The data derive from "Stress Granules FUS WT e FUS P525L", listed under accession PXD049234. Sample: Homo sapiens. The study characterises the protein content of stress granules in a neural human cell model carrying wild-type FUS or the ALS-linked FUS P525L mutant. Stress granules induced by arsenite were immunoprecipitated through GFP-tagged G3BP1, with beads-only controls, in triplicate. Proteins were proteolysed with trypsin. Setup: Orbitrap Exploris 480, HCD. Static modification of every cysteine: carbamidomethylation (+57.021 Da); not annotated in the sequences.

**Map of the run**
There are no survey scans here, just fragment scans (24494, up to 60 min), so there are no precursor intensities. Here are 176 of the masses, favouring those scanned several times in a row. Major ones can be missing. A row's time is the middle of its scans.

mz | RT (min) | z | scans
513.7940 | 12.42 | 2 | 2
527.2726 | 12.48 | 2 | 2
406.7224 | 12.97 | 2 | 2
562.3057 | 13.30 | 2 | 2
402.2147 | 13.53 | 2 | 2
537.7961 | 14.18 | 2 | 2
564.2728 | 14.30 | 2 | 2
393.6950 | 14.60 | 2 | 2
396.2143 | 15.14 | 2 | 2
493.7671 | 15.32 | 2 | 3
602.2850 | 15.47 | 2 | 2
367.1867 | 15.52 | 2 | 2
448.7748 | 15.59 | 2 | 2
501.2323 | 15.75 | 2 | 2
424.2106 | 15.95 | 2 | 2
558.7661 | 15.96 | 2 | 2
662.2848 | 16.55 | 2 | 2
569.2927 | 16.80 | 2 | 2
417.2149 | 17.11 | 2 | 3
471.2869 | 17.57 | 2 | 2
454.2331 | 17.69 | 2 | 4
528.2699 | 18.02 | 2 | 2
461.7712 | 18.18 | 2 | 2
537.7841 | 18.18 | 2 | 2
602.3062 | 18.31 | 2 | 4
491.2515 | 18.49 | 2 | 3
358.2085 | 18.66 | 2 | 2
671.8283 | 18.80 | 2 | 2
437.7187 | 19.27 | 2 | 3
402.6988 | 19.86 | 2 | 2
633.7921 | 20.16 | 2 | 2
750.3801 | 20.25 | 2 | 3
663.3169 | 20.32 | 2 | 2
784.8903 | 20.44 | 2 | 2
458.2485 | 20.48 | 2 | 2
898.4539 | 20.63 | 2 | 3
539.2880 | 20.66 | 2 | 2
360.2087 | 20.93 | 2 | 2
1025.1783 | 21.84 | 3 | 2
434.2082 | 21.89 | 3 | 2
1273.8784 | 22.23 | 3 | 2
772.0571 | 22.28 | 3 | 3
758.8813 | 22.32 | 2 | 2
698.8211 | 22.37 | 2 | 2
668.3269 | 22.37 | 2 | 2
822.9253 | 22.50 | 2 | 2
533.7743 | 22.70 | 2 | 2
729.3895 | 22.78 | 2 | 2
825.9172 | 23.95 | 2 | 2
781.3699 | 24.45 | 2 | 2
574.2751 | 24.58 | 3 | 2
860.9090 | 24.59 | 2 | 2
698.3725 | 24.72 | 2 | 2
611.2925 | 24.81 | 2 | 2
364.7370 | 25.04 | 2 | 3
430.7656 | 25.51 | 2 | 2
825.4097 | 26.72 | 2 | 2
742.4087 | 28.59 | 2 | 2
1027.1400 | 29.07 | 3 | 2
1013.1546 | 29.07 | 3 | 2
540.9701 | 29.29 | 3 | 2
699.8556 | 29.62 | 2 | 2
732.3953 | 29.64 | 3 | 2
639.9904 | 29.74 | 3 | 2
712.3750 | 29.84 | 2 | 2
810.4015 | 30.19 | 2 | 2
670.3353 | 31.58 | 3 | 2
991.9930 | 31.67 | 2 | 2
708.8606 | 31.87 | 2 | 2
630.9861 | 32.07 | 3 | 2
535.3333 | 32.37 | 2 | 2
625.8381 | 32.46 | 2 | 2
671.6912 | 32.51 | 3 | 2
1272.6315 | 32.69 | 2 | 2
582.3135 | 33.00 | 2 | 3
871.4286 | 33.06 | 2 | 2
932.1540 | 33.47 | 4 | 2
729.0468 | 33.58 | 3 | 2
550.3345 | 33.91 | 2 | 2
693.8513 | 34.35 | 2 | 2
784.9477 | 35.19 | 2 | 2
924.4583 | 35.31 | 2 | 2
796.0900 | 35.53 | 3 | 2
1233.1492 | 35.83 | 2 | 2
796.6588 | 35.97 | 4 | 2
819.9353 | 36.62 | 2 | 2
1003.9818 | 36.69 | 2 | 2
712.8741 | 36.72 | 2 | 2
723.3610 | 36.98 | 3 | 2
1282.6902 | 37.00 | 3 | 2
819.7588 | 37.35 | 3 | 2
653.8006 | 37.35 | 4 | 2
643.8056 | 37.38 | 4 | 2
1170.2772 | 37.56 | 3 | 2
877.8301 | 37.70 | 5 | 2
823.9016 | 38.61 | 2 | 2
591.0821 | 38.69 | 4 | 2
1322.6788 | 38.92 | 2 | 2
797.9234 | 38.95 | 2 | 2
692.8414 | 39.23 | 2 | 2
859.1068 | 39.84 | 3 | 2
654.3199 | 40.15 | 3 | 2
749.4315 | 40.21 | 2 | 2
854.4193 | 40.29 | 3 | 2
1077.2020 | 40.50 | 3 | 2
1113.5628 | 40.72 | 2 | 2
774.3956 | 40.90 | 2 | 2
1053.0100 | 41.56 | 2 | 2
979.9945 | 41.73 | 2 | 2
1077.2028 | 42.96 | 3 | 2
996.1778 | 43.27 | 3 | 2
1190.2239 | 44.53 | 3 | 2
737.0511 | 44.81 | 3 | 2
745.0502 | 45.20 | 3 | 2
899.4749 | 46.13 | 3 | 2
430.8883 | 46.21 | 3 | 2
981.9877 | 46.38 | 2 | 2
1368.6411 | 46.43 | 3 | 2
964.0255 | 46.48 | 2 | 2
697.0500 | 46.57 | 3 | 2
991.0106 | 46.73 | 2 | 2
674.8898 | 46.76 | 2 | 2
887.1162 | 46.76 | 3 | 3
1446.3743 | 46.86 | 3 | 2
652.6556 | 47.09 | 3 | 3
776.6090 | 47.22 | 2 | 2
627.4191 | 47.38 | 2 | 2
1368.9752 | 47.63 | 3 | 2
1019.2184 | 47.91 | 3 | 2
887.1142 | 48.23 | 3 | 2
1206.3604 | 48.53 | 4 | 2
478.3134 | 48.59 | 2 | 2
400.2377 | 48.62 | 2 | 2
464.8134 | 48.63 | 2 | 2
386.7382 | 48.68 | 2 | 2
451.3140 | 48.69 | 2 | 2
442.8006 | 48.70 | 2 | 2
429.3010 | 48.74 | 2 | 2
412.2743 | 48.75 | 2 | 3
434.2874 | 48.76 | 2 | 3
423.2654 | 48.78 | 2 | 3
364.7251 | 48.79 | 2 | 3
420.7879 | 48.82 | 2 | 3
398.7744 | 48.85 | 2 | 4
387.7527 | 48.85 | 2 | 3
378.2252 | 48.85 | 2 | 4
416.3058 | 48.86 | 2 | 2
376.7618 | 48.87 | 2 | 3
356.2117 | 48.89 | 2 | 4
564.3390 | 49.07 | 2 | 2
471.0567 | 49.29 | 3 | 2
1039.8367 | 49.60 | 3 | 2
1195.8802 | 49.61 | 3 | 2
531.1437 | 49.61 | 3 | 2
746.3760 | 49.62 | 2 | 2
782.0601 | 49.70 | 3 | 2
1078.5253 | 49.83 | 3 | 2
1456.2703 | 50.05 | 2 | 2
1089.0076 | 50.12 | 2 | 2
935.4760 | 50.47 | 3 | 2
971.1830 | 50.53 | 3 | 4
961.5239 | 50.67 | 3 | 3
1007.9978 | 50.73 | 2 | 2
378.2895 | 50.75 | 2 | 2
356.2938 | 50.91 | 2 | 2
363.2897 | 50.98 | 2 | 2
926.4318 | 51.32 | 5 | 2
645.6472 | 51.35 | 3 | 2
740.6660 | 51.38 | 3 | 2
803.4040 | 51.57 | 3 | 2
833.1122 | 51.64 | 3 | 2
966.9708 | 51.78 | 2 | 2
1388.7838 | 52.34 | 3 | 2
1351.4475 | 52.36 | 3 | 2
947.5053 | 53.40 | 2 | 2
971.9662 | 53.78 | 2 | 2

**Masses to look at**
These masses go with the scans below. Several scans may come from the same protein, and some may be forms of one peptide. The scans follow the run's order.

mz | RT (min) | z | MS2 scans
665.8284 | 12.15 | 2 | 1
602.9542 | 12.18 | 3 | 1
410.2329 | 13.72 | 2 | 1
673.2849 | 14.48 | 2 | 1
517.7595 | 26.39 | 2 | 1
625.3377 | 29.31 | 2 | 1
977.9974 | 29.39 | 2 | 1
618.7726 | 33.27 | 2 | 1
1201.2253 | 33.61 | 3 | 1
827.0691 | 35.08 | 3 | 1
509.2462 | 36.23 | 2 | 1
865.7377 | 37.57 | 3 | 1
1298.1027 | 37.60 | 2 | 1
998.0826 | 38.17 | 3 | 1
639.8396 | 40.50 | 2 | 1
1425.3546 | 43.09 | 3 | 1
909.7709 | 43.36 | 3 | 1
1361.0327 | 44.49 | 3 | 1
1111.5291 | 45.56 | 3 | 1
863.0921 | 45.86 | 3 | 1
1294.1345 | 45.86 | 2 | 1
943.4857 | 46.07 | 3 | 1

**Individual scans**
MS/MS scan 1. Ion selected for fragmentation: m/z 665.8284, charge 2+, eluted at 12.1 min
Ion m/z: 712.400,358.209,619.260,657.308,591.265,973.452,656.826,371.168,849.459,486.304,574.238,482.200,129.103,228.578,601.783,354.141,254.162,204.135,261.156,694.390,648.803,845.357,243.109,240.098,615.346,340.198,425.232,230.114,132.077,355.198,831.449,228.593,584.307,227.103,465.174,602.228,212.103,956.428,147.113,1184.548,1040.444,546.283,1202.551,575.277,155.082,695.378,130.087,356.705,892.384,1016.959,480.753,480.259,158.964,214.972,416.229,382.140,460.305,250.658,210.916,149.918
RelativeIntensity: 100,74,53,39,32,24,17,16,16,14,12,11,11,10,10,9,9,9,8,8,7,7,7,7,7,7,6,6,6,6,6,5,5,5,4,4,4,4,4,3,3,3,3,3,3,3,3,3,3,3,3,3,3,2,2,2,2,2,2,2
Identified fragments: 147.113: y1 +K | 204.135: y2 +G | 261.156: y3 +G | 358.209: y4 +P | 486.304: y5 +K | 615.346: y6 +E | 712.400: y7 +P | 356.705: y7^2 | 849.459: y8 +H | 425.232: y8^2 | 546.283: y10^2 +NQ | 240.098: b2 +[Gln->pyro-Glu]-QQ | 354.141: b3 +N | 482.200: b4 +Q | 619.260: b5 +H | 845.357: b7 +PE | 973.452: b8 +K | 1184.548: b11 +PGG | 129.103: y1-H2O | 130.087: y1-NH3 | 340.198: y4-H2O | 694.390: y7-H2O | 695.378: y7-NH3 | 831.449: y8-H2O | 416.229: y8-H2O^2 | 480.259: y9-H2O^2 | 480.753: y9-NH3^2 | 465.174: b4-NH3 | 602.228: b5-NH3 | 956.428: b8-NH3 | 212.103: a2 | 591.265: a5 | 656.826: p-H2O^2 | 155.082: PG internal | 227.103: PE internal | 243.109: QN internal | 355.198: PEK internal | 371.168: QNQ internal
Proposed peptide: [Gln->pyro-Glu]-QQNQHPEKPGGK (confident, 99%)
Source protein: Pericentriolar material 1 protein (PCM1, Q15154)

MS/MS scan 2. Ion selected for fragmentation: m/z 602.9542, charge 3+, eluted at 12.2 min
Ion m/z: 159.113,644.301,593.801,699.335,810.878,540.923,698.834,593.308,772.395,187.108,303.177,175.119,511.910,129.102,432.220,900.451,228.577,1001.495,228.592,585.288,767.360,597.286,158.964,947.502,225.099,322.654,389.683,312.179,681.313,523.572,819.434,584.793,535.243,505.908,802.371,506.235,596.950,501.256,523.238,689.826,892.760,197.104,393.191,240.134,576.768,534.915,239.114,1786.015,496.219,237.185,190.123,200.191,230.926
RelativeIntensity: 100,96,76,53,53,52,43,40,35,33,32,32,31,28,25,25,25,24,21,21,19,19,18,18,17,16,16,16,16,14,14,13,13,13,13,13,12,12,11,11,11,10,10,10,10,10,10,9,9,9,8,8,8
Identified fragments: 175.119: y1 +R | 303.177: y2 +Q | 432.220: y3 +E | 644.301: y5 +PD | 322.654: y5^2 | 772.395: y6 +K | 900.451: y7 +Q | 1001.495: y8 +T | 501.256: y8^2 | 698.834: y12^2 | 767.360: y13^2 +H | 511.910: y13^3 | 810.878: y14^2 +S | 540.923: y14^3 | 187.108: b2 +SV | 689.826: y12-H2O^2 | 802.371: y14-NH3^2 | 393.191: b4-H2O | 159.113: a2 | 596.950: p-H2O^3 | 597.286: p-NH3^3 | 197.104: SH-CO internal | 225.099: SH internal | 239.114: HT internal | 699.335: y12^2 iso1
Proposed peptide: SVSHGSNHTQKPDEQR (confident, 99%)
Source protein: Protein PRRC2C (PRRC2C, Q9Y520)

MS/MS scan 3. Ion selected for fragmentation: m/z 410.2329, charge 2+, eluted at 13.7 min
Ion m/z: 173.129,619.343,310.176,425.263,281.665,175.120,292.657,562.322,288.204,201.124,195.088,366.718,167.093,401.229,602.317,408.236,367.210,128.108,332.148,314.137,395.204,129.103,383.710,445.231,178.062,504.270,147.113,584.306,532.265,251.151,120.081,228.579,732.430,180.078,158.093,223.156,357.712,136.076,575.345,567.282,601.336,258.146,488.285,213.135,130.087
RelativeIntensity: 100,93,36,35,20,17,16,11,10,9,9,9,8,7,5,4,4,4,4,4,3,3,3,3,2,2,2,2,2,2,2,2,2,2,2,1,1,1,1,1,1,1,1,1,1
Identified fragments: 175.120: y1 +R | 288.204: y2 +I | 425.263: y3 +H | 562.322: y4 +H | 281.665: y4^2 | 619.343: y5 +G | 310.176: y5^2 | 732.430: y6 +I | 366.718: y6^2 | 201.124: b2 +SI | 258.146: b3 +G | 395.204: b4 +H | 532.265: b5 +H | 158.093: y1-NH3 | 408.236: y3-NH3 | 602.317: y5-NH3 | 173.129: a2 | 367.210: a4 | 504.270: a5 | 401.229: p-H2O^2 | 167.093: GH-CO internal | 195.088: GH internal | 223.156: HI-CO internal | 251.151: HI internal | 332.148: GHH internal | 445.231: IGHH internal
Proposed peptide: SIGHHIR (confident, 99%)
Source protein: Myeloid leukemia factor 2 (MLF2, Q15773)

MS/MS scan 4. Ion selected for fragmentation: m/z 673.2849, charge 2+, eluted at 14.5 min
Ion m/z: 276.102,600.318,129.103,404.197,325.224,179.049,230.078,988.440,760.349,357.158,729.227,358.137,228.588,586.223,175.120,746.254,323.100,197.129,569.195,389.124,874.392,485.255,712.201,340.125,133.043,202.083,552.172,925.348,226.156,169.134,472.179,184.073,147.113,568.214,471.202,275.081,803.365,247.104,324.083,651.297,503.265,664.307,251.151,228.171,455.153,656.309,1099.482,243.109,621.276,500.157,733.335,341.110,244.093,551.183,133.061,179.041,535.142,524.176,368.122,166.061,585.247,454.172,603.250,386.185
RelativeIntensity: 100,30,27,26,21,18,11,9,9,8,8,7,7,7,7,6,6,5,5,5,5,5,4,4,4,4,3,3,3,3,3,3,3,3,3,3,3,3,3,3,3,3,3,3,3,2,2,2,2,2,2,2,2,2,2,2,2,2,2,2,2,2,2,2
Identified fragments: 179.049: y1 +C | 276.102: y2 +P | 404.197: y3 +K | 503.265: y4 +V | 600.318: y5 +P | 760.349: y6 +C | 874.392: y7 +N | 988.440: y8 +N | 230.078: b2 +ND | 358.137: b3 +Q | 472.179: b4 +N | 586.223: b5 +N | 746.254: b6 +C | 386.185: y3-H2O | 485.255: y4-H2O | 340.125: b3-H2O | 341.110: b3-NH3 | 454.172: b4-H2O | 455.153: b4-NH3 | 568.214: b5-H2O | 569.195: b5-NH3 | 729.227: b6-NH3 | 925.348: b8-NH3 | 202.083: a2 | 169.134: PV-CO internal | 197.129: PV internal | 226.156: KP internal | 228.171: VK internal | 243.109: QN internal | 244.093: DQ internal | 275.081: NC internal | 325.224: PVK internal | 357.158: CPV internal | 389.124: NNC internal | 471.202: NCPV internal | 133.043: immonium C(cam)
Proposed peptide: NDQNNCPVKPC (confident, 99%)
Source protein: Pericentriolar material 1 protein (PCM1, Q15154)

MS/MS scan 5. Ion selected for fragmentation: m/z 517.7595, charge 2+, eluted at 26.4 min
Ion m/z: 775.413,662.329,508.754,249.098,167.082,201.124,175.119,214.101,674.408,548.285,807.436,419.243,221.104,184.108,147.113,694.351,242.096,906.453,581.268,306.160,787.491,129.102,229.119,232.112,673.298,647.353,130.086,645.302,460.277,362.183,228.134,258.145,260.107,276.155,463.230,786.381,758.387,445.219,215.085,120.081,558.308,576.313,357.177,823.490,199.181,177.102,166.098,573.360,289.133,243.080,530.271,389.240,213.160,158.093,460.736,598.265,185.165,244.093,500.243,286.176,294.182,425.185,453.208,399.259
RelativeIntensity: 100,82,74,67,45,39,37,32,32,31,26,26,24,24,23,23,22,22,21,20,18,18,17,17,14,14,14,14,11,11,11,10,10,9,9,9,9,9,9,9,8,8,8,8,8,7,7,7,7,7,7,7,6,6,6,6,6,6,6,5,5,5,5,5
Identified fragments: 175.119: y1 +R | 306.160: y2 +M | 419.243: y3 +L | 548.285: y4 +E | 662.329: y5 +N | 775.413: y6 +L | 906.453: y7 +M | 260.107: b2 +QM | 158.093: y1-NH3 | 289.133: y2-NH3 | 530.271: y4-H2O | 645.302: y5-NH3 | 758.387: y6-NH3 | 445.219: y7-NH3^2 | 242.096: b2-H2O | 243.080: b2-NH3 | 598.265: b5-H2O | 232.112: a2 | 508.754: p-H2O^2 | 228.134: LN internal | 244.093: NE internal | 357.177: LNE internal
Proposed peptide: QMLNELMR (confident, 99%)
Source protein: Pericentriolar material 1 protein (PCM1, Q15154)
Apparently also in the isolation window: DILIQYDR, charge 2, m/z 518.28; its peaks: 229.119: b2 | 453.208: y3 | 581.268: y4 | 694.351: y5 | 807.436: y6

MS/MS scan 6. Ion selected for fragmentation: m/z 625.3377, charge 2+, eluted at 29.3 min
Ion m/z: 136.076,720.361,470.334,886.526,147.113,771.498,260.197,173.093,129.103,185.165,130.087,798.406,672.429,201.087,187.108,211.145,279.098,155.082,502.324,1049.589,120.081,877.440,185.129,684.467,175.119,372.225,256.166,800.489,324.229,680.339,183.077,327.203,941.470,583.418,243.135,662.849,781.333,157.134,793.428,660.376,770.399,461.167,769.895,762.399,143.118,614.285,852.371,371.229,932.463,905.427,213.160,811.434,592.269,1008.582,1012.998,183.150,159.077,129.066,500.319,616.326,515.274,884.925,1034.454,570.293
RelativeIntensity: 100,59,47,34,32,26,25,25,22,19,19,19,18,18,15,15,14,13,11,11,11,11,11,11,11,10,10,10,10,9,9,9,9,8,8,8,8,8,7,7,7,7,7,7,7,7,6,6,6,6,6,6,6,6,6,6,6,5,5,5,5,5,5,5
Identified fragments: 147.113: y1 +K | 260.197: y2 +I | 470.334: y4 +PL | 583.418: y5 +L | 684.467: y6 +T | 771.498: y7 +S | 886.526: y8 +D | 1049.589: y9 +Y | 201.087: b2 +EA | 129.103: y1-H2O | 130.087: y1-NH3 | 183.077: b2-H2O | 461.167: b4-H2O | 173.093: a2 | 183.150: LP-CO internal | 211.145: LP internal | 279.098: YD internal | 324.229: LPL internal | 136.076: immonium Y
Proposed peptide: EAYDSTLPLIK (confident, 99%)
Source protein: Serine/threonine-protein kinase MRCK alpha (CDC42BPA, Q5VT25)
Apparently also in the isolation window: LAAAILGGVDQIHIKPGAK, charge 3, m/z 624.71; its peaks: 185.129: b2 | 256.166: b3 | 327.203: b4 | 372.225: y4 | 500.319: y5

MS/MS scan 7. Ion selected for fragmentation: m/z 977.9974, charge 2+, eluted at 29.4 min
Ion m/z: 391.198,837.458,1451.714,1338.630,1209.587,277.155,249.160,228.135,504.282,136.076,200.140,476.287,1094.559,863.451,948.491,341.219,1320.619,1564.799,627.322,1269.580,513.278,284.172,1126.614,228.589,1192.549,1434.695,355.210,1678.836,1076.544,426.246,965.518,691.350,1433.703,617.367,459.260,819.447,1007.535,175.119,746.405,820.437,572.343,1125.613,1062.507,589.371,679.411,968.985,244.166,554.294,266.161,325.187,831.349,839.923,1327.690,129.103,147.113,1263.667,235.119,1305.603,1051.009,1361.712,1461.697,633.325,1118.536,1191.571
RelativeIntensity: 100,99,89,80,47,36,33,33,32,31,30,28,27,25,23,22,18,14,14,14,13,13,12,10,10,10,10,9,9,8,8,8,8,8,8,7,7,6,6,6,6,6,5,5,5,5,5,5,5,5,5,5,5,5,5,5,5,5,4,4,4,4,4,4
Identified fragments: 147.113: y1 +K | 284.172: y2 +H | 355.210: y3 +A | 426.246: y4 +A | 513.278: y5 +S | 627.322: y6 +N | 837.458: y8 +PL | 965.518: y9 +Q | 1094.559: y10 +E | 1209.587: y11 +D | 1338.630: y12 +E | 1451.714: y13 +L | 1564.799: y14 +I | 1678.836: y15 +N | 839.923: y15^2 | 277.155: b2 +YL | 391.198: b3 +N | 504.282: b4 +I | 617.367: b5 +L | 746.405: b6 +E | 1118.536: b9 +DEQ | 129.103: y1-H2O | 266.161: y2-H2O | 819.447: y8-H2O | 820.437: y8-NH3 | 948.491: y9-NH3 | 1076.544: y10-H2O | 1191.571: y11-H2O | 1320.619: y12-H2O | 1433.703: y13-H2O | 1434.695: y13-NH3 | 249.160: a2 | 476.287: a4 | 589.371: a5 | 968.985: p-H2O^2 | 200.140: LN-CO internal | 228.135: LN internal | 325.187: PLN internal | 341.219: LNI internal | 554.294: PLNSAA internal | 136.076: immonium Y
Proposed peptide: YLNILEDEQPLNSAAHK (confident, 99%)
Source protein: Pericentriolar material 1 protein (PCM1, Q15154)

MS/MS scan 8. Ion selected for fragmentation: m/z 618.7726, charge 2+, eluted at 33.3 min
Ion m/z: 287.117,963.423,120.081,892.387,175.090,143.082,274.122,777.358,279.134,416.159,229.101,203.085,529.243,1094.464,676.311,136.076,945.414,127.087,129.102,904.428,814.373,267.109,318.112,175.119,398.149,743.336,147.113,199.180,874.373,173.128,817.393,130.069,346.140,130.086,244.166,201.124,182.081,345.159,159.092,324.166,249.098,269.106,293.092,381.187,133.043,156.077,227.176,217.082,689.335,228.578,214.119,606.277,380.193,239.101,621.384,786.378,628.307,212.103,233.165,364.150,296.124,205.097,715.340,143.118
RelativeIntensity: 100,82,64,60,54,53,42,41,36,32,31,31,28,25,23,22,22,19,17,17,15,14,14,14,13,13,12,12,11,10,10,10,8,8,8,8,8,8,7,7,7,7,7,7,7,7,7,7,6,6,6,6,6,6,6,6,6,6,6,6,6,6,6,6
Identified fragments: no assignments
Proposed peptide: none found

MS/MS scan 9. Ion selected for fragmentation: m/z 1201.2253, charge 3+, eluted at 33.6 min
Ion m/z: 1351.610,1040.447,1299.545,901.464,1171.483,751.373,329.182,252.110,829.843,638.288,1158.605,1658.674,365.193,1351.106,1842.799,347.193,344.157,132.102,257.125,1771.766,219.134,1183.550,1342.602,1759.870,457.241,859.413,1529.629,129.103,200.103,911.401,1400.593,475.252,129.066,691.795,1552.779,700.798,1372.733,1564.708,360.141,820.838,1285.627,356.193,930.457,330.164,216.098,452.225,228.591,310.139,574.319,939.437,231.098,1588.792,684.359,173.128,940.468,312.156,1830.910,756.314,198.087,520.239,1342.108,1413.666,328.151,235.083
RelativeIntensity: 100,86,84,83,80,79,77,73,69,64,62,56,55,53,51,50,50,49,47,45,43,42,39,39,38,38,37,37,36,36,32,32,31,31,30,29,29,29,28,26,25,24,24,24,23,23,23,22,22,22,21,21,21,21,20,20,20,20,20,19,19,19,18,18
Identified fragments: 132.102: y1 +I | 219.134: y2 +S | 347.193: y3 +Q | 475.252: y5 +GA | 574.319: y6 +V | 901.464: y9 +PET | 1158.605: y11 +KE | 1372.733: y13 +TL | 1588.792: y15 +SE | 1759.870: y17 +GN | 1830.910: y18 +A | 252.110: b2 +NH | 365.193: b3 +L | 452.225: b4 +S | 638.288: b6 +GE | 751.373: b7 +I | 911.401: b8 +C | 1040.447: b9 +E | 1171.483: b10 +M | 1299.545: b11 +Q | 1400.593: b12 +T | 700.798: b12^2 | 1529.629: b13 +E | 1658.674: b14 +E | 829.843: b14^2 | 1771.766: b15 +L | 1842.799: b16 +A | 1351.106: b24^2 | 329.182: y3-H2O | 330.164: y3-NH3 | 457.241: y5-H2O | 235.083: b2-NH3 | 691.795: b12-H2O^2 | 756.314: b13-H2O^2 | 820.838: b14-H2O^2 | 1342.108: b24-H2O^2 | 1342.602: b24-NH3^2 | 129.066: AG internal | 198.087: QS-H2O internal | 200.103: AQ internal | 216.098: QS internal | 231.098: TE internal | 257.125: GAQ internal | 310.139: PET-H2O internal | 328.151: PET internal | 344.157: GAQS internal | 356.193: LAGN internal | 360.141: TEE internal | 1351.610: b24^2 iso1
Proposed peptide: NHLSGEICEMQTEELAGNSETLKEPETVGAQSI (confident, 99%)
Source protein: Pericentriolar material 1 protein (PCM1, Q15154)

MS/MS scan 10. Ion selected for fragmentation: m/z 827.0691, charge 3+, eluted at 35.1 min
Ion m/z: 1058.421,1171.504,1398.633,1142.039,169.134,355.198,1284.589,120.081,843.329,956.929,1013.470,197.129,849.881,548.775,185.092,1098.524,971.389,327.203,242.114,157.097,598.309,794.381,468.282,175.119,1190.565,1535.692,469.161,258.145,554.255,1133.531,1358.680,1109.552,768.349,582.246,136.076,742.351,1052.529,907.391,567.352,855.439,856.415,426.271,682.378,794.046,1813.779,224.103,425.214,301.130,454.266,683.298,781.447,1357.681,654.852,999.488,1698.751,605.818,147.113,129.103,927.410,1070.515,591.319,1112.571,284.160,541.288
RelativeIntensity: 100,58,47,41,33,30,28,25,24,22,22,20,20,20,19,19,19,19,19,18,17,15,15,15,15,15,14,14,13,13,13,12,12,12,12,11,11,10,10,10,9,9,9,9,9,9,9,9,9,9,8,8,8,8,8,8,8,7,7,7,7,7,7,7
Identified fragments: 175.119: y1 +R | 425.214: y3 +SY | 554.255: y4 +E | 683.298: y5 +E | 843.329: y6 +C | 971.389: y7 +Q | 1058.421: y8 +S | 1171.504: y9 +L | 1284.589: y10 +L | 1398.633: y11 +N | 1535.692: y12 +H | 768.349: y12^2 | 1698.751: y13 +Y | 849.881: y13^2 | 1813.779: y14 +D | 907.391: y14^2 | 956.929: y15^2 +V | 1013.470: y16^2 +I | 1098.524: y18^2 +GL | 1142.039: y19^2 +S | 1190.565: y20^2 +P | 794.046: y20^3 | 197.129: b2 +VP | 284.160: b3 +S | 454.266: b5 +GL | 567.352: b6 +I | 781.447: b8 +VD | 541.288: b10^2 +YH | 598.309: b11^2 +N | 654.852: b12^2 +L | 1133.531: y19-NH3^2 | 169.134: a2 | 426.271: a5 | 157.097: PS-CO internal | 185.092: PS internal | 224.103: PSG-H2O internal | 242.114: PSG internal | 258.145: SGL internal | 301.130: YH internal | 355.198: PSGL internal | 468.282: PSGLI internal | 136.076: immonium Y | 794.381: y20^3 iso1
Proposed peptide: VPSGLIVDYHNLLSQCEESYR (confident, 99%)
Source protein: SHC SH2 domain-binding protein 1 (SHCBP1, Q8NEM2)

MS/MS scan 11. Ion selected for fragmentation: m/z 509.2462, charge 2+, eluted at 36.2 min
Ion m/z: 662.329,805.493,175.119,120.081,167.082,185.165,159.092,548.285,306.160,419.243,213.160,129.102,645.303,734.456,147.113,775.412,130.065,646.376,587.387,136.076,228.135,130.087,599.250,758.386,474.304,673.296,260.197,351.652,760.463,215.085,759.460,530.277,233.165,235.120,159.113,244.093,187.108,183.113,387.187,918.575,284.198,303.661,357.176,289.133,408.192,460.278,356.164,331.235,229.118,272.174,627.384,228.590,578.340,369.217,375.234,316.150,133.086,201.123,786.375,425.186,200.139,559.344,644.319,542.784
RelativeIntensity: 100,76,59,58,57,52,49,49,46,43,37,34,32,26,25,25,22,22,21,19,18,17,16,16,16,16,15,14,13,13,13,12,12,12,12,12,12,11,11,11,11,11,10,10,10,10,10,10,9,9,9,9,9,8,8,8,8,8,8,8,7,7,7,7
Compared with scan 5, this peptide measures about 17.03 Da lighter. The peaks in common include scan 5's y1, y2, y3, y4, y5 and y6.
Identified fragments: 175.119: y1 +R | 306.160: y2 +M | 419.243: y3 +L | 548.285: y4 +E | 662.329: y5 +N | 775.412: y6 +L | 356.164: b3 +[Gln->pyro-Glu]-QML | 599.250: b5 +NE | 289.133: y2-NH3 | 530.277: y4-H2O | 644.319: y5-H2O | 645.303: y5-NH3 | 758.386: y6-NH3 | 215.085: a2 | 357.176: LNE internal
Proposed peptide: [Gln->pyro-Glu]-QMLNELMR (confident, 99%)
Source protein: Pericentriolar material 1 protein (PCM1, Q15154)
Apparently also in the isolation window: KAHQLWLSVEALK, charge 3, m/z 508.30; its peaks: 147.113: y1 | 200.139: b2 | 260.197: y2 | 331.235: y3 | 460.278: y4 | 559.344: y5 | 578.340: b5 | 646.376: y6 | 759.460: y7

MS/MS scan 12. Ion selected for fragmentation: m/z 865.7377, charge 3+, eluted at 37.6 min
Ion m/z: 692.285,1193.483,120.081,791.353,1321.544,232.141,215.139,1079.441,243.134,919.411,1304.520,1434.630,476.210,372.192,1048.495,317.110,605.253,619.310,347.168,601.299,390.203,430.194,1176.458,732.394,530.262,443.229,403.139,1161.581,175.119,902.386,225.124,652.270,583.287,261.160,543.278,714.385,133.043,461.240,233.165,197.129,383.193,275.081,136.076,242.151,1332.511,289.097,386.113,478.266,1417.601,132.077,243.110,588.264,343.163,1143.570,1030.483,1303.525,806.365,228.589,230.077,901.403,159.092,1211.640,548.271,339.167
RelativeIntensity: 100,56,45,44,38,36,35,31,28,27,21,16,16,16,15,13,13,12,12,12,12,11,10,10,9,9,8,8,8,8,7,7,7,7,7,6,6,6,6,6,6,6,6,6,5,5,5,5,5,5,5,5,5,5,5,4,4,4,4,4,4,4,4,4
Identified fragments: 175.119: y1 +R | 232.141: y2 +G | 347.168: y3 +D | 476.210: y4 +E | 605.253: y5 +E | 692.285: y6 +S | 791.353: y7 +V | 919.411: y8 +Q | 1079.441: y9 +C | 1193.483: y10 +N | 1321.544: y11 +Q | 1434.630: y12 +L | 243.134: b2 +EL | 390.203: b3 +F | 461.240: b4 +A | 548.271: b5 +S | 619.310: b6 +A | 732.394: b7 +L | 1048.495: b10 +SND | 1161.581: b11 +L | 901.403: y8-H2O | 902.386: y8-NH3 | 1176.458: y10-NH3 | 1303.525: y11-H2O | 1304.520: y11-NH3 | 652.270: y11-H2O^2 | 1417.601: y12-NH3 | 225.124: b2-H2O | 372.192: b3-H2O | 443.229: b4-H2O | 530.262: b5-H2O | 601.299: b6-H2O | 714.385: b7-H2O | 1030.483: b10-H2O | 1143.570: b11-H2O | 215.139: a2 | 230.077: ND internal | 233.165: LF-CO internal | 242.151: LQ internal | 243.110: QN internal | 261.160: LF internal | 275.081: NC internal | 289.097: CQ internal | 317.110: SND internal | 343.163: NDL internal | 403.139: QNC internal | 430.194: LSND internal | 120.081: immonium F | 133.043: immonium C(cam)
Proposed peptide: ELFASALSNDLLQNCQVSEEDGR (confident, 99%)
Source protein: Pericentriolar material 1 protein (PCM1, Q15154)

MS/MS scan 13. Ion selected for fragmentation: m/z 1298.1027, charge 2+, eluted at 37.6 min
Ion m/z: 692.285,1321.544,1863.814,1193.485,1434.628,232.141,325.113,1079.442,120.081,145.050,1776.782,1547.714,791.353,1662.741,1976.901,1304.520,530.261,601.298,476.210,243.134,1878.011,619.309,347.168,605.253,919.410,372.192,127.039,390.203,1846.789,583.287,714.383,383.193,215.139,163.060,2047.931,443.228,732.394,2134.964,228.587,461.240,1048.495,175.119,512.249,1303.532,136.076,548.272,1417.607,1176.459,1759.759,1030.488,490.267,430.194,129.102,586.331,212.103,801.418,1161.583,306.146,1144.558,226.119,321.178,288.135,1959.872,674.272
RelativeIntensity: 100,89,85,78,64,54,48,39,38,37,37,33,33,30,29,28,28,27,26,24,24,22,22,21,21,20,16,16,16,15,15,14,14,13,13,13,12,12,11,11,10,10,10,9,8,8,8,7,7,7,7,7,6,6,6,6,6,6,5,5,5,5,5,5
The same neutral mass as scan 12, in a different charge state and at about the same time. Recurring here: that scan's y5, y6, y7, y8, y9, y10, y11 and y12.
Identified fragments: 175.119: y1 +R | 232.141: y2 +G | 347.168: y3 +D | 476.210: y4 +E | 605.253: y5 +E | 692.285: y6 +S | 791.353: y7 +V | 919.410: y8 +Q | 1079.442: y9 +C | 1193.485: y10 +N | 1321.544: y11 +Q | 1434.628: y12 +L | 1547.714: y13 +L | 1662.741: y14 +D | 1776.782: y15 +N | 1863.814: y16 +S | 1976.901: y17 +L | 2047.931: y18 +A | 2134.964: y19 +S | 243.134: b2 +EL | 390.203: b3 +F | 461.240: b4 +A | 548.272: b5 +S | 619.309: b6 +A | 732.394: b7 +L | 1048.495: b10 +SND | 1161.583: b11 +L | 674.272: y6-H2O | 1176.459: y10-NH3 | 1303.532: y11-H2O | 1304.520: y11-NH3 | 1417.607: y12-NH3 | 1759.759: y15-NH3 | 1846.789: y16-NH3 | 1959.872: y17-NH3 | 372.192: b3-H2O | 443.228: b4-H2O | 530.261: b5-H2O | 601.298: b6-H2O | 714.383: b7-H2O | 801.418: b8-H2O | 1030.488: b10-H2O | 1144.558: b11-NH3 | 215.139: a2 | 288.135: FAS-H2O internal | 306.146: FAS internal | 430.194: LSND internal | 120.081: immonium F
Proposed peptide: ELFASALSNDLLQNCQVSEEDGR (confident, 99%)
Source protein: Pericentriolar material 1 protein (PCM1, Q15154)

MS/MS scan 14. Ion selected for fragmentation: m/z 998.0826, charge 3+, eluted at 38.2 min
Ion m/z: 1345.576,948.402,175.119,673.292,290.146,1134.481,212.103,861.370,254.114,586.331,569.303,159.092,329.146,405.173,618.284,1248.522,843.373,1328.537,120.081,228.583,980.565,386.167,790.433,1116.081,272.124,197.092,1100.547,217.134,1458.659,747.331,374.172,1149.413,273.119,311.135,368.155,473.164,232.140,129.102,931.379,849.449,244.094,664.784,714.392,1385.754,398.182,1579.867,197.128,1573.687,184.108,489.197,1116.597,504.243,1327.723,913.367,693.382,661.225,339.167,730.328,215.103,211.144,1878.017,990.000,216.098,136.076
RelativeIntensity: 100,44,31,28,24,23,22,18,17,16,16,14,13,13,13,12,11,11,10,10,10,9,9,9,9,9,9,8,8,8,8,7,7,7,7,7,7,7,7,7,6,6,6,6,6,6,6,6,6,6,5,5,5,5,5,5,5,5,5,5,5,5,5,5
Identified fragments: 175.119: y1 +R | 290.146: y2 +D | 405.173: y3 +D | 504.243: y4 +V | 618.284: y5 +N | 747.331: y6 +E | 374.172: y6^2 | 861.370: y7 +N | 948.402: y8 +S | 1134.481: y9 +W | 1248.522: y10 +N | 1345.576: y11 +P | 673.292: y11^2 | 1458.659: y12 +L | 1573.687: y13 +D | 215.103: b2 +[Acetyl]-AT | 272.124: b3 +G | 329.146: b4 +G | 386.167: b5 +G | 931.379: b10 | 273.119: y2-NH3 | 664.784: y11-NH3^2 | 197.092: b2-H2O | 254.114: b3-H2O | 311.135: b4-H2O | 368.155: b5-H2O | 913.367: b10-H2O | 184.108: PN-CO internal | 211.144: LP internal | 212.103: PN internal | 216.098: TGG internal | 244.094: DQ internal | 398.182: PNW internal | 473.164: NDQD internal | 489.197: PFED internal | 120.081: immonium F | 159.092: immonium W
Proposed peptide: [Acetyl]-ATGGGPFEDGMNDQDLPNWSNENVDDR (confident, 99%)
Source protein: Pericentriolar material 1 protein (PCM1, Q15154)

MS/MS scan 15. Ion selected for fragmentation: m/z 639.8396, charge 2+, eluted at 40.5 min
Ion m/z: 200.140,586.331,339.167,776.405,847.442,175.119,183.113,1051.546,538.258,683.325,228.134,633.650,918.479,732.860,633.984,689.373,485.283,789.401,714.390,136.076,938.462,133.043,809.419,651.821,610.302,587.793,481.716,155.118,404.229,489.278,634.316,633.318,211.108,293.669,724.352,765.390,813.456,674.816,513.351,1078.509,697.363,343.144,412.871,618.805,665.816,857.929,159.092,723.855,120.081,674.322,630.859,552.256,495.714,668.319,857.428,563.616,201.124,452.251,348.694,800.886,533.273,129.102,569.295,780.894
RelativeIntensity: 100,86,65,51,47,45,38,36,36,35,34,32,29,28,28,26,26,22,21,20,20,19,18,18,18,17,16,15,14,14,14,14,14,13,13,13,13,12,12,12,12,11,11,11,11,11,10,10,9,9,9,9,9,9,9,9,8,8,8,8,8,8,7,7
Identified fragments: 404.229: y3 +WAK | 533.273: y4 +E | 809.419: y6 +YL | 938.462: y7 +E | 1051.546: y8 +L | 228.134: b2 +NI | 129.102: y1-H2O | 201.124: y2-NH3 | 211.108: b2-NH3 | 452.251: b4-H2O | 200.140: a2 | 136.076: immonium Y | 159.092: immonium W
Proposed peptide: NILEYLEWAK (confident, 99%)
Source protein: Serine/threonine-protein kinase MRCK alpha (CDC42BPA, Q5VT25)

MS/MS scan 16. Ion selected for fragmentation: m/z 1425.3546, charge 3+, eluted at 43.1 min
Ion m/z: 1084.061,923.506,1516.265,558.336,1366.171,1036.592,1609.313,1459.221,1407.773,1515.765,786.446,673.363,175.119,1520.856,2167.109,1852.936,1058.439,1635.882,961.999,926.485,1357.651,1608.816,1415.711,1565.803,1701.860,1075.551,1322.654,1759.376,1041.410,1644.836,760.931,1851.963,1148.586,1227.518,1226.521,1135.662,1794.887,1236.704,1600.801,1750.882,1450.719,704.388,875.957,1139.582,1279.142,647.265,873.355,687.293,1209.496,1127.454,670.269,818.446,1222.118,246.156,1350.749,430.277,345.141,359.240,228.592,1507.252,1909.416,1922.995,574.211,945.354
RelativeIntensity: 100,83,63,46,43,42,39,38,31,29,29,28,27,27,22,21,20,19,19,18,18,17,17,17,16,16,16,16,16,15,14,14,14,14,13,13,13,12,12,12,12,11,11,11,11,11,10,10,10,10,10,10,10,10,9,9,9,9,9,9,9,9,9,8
Identified fragments: 175.119: y1 +R | 246.156: y2 +A | 359.240: y3 +L | 430.277: y4 +A | 558.336: y5 +Q | 673.363: y6 +D | 786.446: y7 +L | 923.506: y8 +H | 1036.592: y9 +I | 1135.662: y10 +V | 1236.704: y11 +T | 1350.749: y12 +N | 1407.773: y13 +G | 704.388: y13^2 | 1520.856: y14 +L | 760.931: y14^2 | 1635.882: y15 +D | 818.446: y15^2 | 875.957: y16^2 +D | 1851.963: y17 +T | 926.485: y17^2 | 1922.995: y18 +A | 961.999: y18^2 | 2167.109: y20 +PF | 1084.061: y20^2 | 1148.586: y21^2 +E | 1222.118: y22^2 +F | 1279.142: y23^2 +N | 1322.654: y24^2 +S | 1366.171: y25^2 +S | 1415.711: y26^2 +V | 1459.221: y27^2 +S | 1515.765: y28^2 +L | 1608.816: y30^2 +SV | 687.293: b6 | 873.355: b8 +AD | 1058.439: b10 +NA | 1075.551: y20-NH3^2 | 1139.582: y21-H2O^2 | 1357.651: y25-NH3^2 | 1450.719: y27-NH3^2 | 1507.252: y28-NH3^2 | 670.269: b6-NH3 | 1041.410: b10-NH3 | 1127.454: b11-H2O | 1226.521: b12-H2O | 1227.518: b12-NH3 | 345.141: SEQ internal | 647.265: PFATDD internal | 1516.265: y28^2 iso1 | 1609.313: y30^2 iso1
Proposed peptide: ISEQNDADNASVLSVSSNFEPFATDDLGNTVIHLDQALAR (confident, 99%)
Source protein: Pericentriolar material 1 protein (PCM1, Q15154)

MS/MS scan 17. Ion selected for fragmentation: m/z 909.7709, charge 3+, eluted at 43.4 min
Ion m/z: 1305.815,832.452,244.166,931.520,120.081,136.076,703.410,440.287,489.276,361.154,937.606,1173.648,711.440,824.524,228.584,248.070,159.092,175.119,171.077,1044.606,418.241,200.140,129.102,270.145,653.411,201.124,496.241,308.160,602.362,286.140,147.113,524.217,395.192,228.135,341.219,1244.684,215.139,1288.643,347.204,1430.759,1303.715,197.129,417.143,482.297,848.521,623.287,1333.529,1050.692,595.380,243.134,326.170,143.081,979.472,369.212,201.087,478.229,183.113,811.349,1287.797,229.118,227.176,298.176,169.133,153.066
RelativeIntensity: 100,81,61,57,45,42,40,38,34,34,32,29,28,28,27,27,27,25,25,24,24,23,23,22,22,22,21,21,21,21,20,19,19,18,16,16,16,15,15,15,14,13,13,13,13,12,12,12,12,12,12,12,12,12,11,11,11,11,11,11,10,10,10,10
Identified fragments: 175.119: y1 +R | 347.204: y3 +TA | 418.241: y4 +A | 489.276: y5 +A | 602.362: y6 +I | 703.410: y7 +T | 832.452: y8 +E | 931.520: y9 +V | 1044.606: y10 +L | 1173.648: y11 +E | 1244.684: y12 +A | 1430.759: y14 +DA | 248.070: b2 +SC | 361.154: b3 +L | 524.217: b4 +Y | 623.287: b5 +V | 811.349: b7 +GM | 286.140: VDA internal | 136.076: immonium Y
Proposed peptide: SCLYVGMASDNVDAAELVETIAATAR (confident, 99%)
Source protein: Pyridoxal-dependent decarboxylase domain-containing protein 1 (PDXDC1, Q6P996)

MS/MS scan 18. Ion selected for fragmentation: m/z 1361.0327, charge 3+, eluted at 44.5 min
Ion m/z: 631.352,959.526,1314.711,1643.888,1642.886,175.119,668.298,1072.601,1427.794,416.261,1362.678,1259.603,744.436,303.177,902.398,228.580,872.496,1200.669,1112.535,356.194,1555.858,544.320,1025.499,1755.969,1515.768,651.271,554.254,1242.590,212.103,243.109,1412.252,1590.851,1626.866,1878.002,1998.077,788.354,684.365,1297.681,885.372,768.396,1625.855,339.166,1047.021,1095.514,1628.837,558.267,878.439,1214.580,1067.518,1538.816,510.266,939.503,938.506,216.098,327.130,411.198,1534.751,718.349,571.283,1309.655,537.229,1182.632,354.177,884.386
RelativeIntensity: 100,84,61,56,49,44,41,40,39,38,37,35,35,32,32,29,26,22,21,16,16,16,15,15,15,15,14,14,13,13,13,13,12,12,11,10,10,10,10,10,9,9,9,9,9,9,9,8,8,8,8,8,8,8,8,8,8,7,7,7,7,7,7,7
Identified fragments: 175.119: y1 +R | 303.177: y2 +Q | 416.261: y3 +L | 544.320: y4 +Q | 631.352: y5 +S | 744.436: y6 +I | 872.496: y7 +Q | 959.526: y8 +S | 1072.601: y9 +L | 1200.669: y10 +Q | 1314.711: y11 +N | 1427.794: y12 +L | 1555.858: y13 +Q | 1642.886: y14 +S | 1755.969: y15 +L | 1998.077: y17 +NQ | 788.354: b8 | 902.398: b9 +N | 1112.535: b11 +PL | 1259.603: b12 +F | 1297.681: y11-NH3 | 1538.816: y13-NH3 | 1625.855: y14-NH3 | 884.386: b9-H2O | 885.372: b9-NH3 | 1095.514: b11-NH3 | 212.103: PN internal | 216.098: SQ internal | 243.109: NQ internal | 327.130: PNN[Deamidated] internal | 354.177: PQQ internal | 356.194: QQV internal | 411.198: GPQQ internal | 554.254: PNN[Deamidated]GGL internal | 1626.866: y14-NH3 iso1 | 1643.888: y14 iso1
Proposed peptide: YAPNN[Deamidated]GGLNPLFGPQQVAMLNQLSQLNQLSQISQLQR (likely, 80%) / YAPN[Deamidated]NGGLNPLFGPQQVAMLNQLSQLNQLSQISQLQR (unlikely, 15%)
Source protein: Trinucleotide repeat-containing gene 6A protein (TNRC6A, Q8NDV7)

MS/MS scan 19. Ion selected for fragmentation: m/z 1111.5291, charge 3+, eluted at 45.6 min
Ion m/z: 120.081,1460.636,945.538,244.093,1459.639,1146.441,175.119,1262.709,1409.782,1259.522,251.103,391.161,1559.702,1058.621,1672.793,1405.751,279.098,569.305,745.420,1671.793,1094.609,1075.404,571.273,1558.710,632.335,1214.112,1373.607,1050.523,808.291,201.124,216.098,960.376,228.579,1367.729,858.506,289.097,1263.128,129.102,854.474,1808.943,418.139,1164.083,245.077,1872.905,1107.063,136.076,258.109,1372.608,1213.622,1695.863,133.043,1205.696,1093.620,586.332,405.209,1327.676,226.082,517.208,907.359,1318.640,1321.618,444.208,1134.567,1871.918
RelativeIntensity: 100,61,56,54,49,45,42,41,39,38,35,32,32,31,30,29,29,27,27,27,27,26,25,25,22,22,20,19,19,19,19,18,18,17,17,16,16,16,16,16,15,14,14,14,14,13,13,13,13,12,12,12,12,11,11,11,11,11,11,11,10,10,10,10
Identified fragments: 175.119: y1 +R | 571.273: y4 +HQM | 960.376: y7 +CND | 1075.404: y8 +D | 1146.441: y9 +A | 1259.522: y10 +L | 1372.608: y11 +L | 1459.639: y12 +S | 1558.710: y13 +V | 1671.793: y14 +L | 1871.918: y16 +SI | 1164.083: y21^2 | 1213.622: y22^2 +V | 1327.676: y24^2 +EV | 244.093: b2 +NE | 391.161: b3 +F | 808.291: b6 +CQE | 907.359: b7 +V | 226.082: b2-H2O | 216.098: a2 | 201.124: LS internal | 258.109: QE internal | 289.097: CQ internal | 418.139: CQE internal | 517.208: CQEV internal | 120.081: immonium F | 133.043: immonium C(cam) | 1373.607: y11 iso1 | 1460.636: y12 iso1 | 1559.702: y13 iso1 | 1672.793: y14 iso1
Proposed peptide: NEFCQEVVDLGGLSILVSLLADCNDHQMR (confident, 99%)
Source protein: Armadillo repeat-containing protein 6 (ARMC6, Q6NXE6)

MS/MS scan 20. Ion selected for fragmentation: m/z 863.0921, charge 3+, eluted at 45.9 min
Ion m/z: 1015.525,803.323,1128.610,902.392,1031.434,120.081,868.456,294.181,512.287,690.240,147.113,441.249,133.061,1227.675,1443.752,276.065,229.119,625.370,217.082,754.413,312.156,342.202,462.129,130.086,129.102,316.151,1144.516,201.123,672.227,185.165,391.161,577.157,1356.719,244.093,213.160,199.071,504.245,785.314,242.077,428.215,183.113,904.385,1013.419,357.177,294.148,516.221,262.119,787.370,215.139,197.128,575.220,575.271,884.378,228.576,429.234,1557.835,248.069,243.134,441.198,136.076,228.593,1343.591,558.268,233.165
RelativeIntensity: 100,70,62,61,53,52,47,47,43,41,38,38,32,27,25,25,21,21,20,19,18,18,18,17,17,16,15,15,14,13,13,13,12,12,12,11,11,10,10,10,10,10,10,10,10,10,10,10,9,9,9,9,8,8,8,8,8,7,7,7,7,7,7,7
Identified fragments: 147.113: y1 +K | 294.181: y2 +F | 441.249: y3 +F | 512.287: y4 +A | 625.370: y5 +L | 754.413: y6 +E | 868.456: y7 +N | 1015.525: y8 +F | 1128.610: y9 +L | 1227.675: y10 +V | 1356.719: y11 +E | 1443.752: y12 +S | 276.065: b2 +DC | 462.129: b4 +GE | 577.157: b5 +D | 690.240: b6 +L | 803.323: b7 +L | 902.392: b8 +V | 1031.434: b9 +E | 1144.516: b10 +I | 129.102: y1-H2O | 130.086: y1-NH3 | 672.227: b6-H2O | 785.314: b7-H2O | 884.378: b8-H2O | 1013.419: b9-H2O | 248.069: a2 | 183.113: IS-H2O internal | 185.165: LV-CO internal | 199.071: SE-H2O internal | 201.123: IS internal | 213.160: LV internal | 215.139: EI-CO internal | 217.082: SE internal | 229.119: DL internal | 243.134: EI internal | 244.093: NE internal | 262.119: FN internal | 316.151: SEV internal | 342.202: DLL internal | 357.177: NEL internal | 391.161: FNE internal | 428.215: NELA internal | 429.234: VEIS internal | 504.245: LFNE internal | 120.081: immonium F
Proposed peptide: DCGEDLLVEISEVLFNELAFFK (confident, 99%)
Source protein: Pericentriolar material 1 protein (PCM1, Q15154)

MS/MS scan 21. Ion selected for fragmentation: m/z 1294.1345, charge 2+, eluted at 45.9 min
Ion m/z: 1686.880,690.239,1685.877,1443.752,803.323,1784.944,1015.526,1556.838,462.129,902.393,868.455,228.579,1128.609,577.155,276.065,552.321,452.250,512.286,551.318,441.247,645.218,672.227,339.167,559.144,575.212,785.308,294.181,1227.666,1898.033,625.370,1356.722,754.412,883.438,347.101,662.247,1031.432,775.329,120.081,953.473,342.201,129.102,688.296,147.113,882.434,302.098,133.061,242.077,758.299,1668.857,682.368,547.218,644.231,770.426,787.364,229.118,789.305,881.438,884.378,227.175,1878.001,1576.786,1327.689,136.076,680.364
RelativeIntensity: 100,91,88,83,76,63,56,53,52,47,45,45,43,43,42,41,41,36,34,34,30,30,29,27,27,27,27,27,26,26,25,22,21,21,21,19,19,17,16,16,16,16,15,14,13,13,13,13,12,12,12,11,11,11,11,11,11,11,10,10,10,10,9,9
Same neutral mass as scan 20, in a different charge state and at about the same time. Recurring here: that scan's y5, y6, y7, y8, y9, y10, y11 and y12.
Identified fragments: 147.113: y1 +K | 294.181: y2 +F | 441.247: y3 +F | 512.286: y4 +A | 625.370: y5 +L | 754.412: y6 +E | 868.455: y7 +N | 1015.526: y8 +F | 1128.609: y9 +L | 1227.666: y10 +V | 1356.722: y11 +E | 1443.752: y12 +S | 1556.838: y13 +I | 1685.877: y14 +E | 1784.944: y15 +V | 1898.033: y16 +L | 276.065: b2 +DC | 462.129: b4 +GE | 577.155: b5 +D | 690.239: b6 +L | 803.323: b7 +L | 902.393: b8 +V | 1031.432: b9 +E | 129.102: y1-H2O | 1668.857: y14-NH3 | 559.144: b5-H2O | 672.227: b6-H2O | 785.308: b7-H2O | 884.378: b8-H2O | 662.247: a6 | 775.329: a7 | 227.175: LL internal | 229.118: DL internal | 302.098: GED internal | 342.201: DLL internal | 347.101: CGE internal | 120.081: immonium F | 1686.880: y14 iso1
Proposed peptide: DCGEDLLVEISEVLFNELAFFK (confident, 99%)
Source protein: Pericentriolar material 1 protein (PCM1, Q15154)

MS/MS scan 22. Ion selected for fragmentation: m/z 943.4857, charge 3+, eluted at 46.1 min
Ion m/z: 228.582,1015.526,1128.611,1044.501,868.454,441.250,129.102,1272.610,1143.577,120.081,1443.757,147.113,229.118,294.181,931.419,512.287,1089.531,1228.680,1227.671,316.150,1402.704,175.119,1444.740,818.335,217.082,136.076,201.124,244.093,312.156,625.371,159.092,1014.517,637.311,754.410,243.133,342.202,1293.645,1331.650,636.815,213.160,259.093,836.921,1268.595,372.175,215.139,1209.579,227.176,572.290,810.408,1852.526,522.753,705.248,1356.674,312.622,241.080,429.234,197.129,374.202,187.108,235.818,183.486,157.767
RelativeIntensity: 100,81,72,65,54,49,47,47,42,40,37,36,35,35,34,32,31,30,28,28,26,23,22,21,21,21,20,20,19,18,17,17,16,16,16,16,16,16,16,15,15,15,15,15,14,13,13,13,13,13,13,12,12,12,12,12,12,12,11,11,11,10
Relative to scan 20, the neutral mass is about 241.18 Da heavier. The peaks in common include that scan's y4, y5, y6, y7, y8, y9, y10 and y12. Shifted by that mass: scan 20's b5 to 818.335 (b7 here), b6 to 931.419 (b8 here), b7 to 1044.501 (b9 here), b8 to 1143.577 (b10 here), b9 to 1272.610 (b11 here).
Identified fragments: 147.113: y1 +K | 294.181: y2 +F | 441.250: y3 +F | 512.287: y4 +A | 625.371: y5 +L | 754.410: y6 +E | 868.454: y7 +N | 1015.526: y8 +F | 1128.611: y9 +L | 1227.671: y10 +V | 1443.757: y12 +SE | 818.335: b7 | 931.419: b8 +L | 1044.501: b9 +L | 522.753: b9^2 | 1143.577: b10 +V | 572.290: b10^2 | 1272.610: b11 +E | 636.815: b11^2 | 129.102: y1-H2O | 201.124: IS internal | 213.160: LV internal | 215.139: EI-CO internal | 217.082: SE internal | 227.176: LL internal | 229.118: DL internal | 243.133: EI internal | 244.093: NE internal | 316.150: SEV internal | 342.202: DLL internal | 429.234: VEIS internal | 120.081: immonium F | 637.311: b11^2 iso1 | 1228.680: y10 iso1
Proposed peptide: LKDCGEDLLVEISEVLFNELAFFK (confident, 99%)
Source protein: Pericentriolar material 1 protein (PCM1, Q15154)

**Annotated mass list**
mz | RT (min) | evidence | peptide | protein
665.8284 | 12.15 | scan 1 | [Gln->pyro-Glu]-QQNQHPEKPGGK | PCM1
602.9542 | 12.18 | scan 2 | SVSHGSNHTQKPDEQR | PRRC2C
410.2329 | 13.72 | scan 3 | SIGHHIR | MLF2
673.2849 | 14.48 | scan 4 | NDQNNCPVKPC | PCM1
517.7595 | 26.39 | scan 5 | QMLNELMR | PCM1
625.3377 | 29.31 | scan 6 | EAYDSTLPLIK | CDC42BPA
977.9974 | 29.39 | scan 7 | YLNILEDEQPLNSAAHK | PCM1
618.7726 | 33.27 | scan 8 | not assigned | -
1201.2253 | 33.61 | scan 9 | NHLSGEICEMQTEELAGNSETLKEPETVGAQSI | PCM1
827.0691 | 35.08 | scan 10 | VPSGLIVDYHNLLSQCEESYR | SHCBP1
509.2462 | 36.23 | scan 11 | [Gln->pyro-Glu]-QMLNELMR | PCM1
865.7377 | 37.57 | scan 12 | ELFASALSNDLLQNCQVSEEDGR | PCM1
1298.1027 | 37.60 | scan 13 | ELFASALSNDLLQNCQVSEEDGR | PCM1
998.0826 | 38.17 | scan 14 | [Acetyl]-ATGGGPFEDGMNDQDLPNWSNENVDDR | PCM1
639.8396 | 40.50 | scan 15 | NILEYLEWAK | CDC42BPA
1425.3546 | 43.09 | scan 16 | ISEQNDADNASVLSVSSNFEPFATDDLGNTVIHLDQALAR | PCM1
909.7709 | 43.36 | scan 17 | SCLYVGMASDNVDAAELVETIAATAR | PDXDC1
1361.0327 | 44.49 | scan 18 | YAPNN[Deamidated]GGLNPLFGPQQVAMLNQLSQLNQLSQISQLQR (site uncertain) | TNRC6A
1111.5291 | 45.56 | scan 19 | NEFCQEVVDLGGLSILVSLLADCNDHQMR | ARMC6
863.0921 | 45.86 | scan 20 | DCGEDLLVEISEVLFNELAFFK | PCM1
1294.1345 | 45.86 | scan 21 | DCGEDLLVEISEVLFNELAFFK | PCM1
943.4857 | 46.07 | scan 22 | LKDCGEDLLVEISEVLFNELAFFK | PCM1

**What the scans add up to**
- Scans 1, 4, 5, 7, 9, 11, 12, 13, 14, 16, 20, 21 and 22: 10 peptides of Pericentriolar material 1 protein (PCM1, Q15154). These scans cover residues 2-28, 173-195, 1077-1096, 1484-1523, 1665-1688, 1862-1889 and 1992-2024 of its 2024 residues.
- Scans 6 and 15: 2 peptides of Serine/threonine-protein kinase MRCK alpha (CDC42BPA, Q5VT25). These scans cover residues 52-61 and 1218-1228 of its 1732 residues.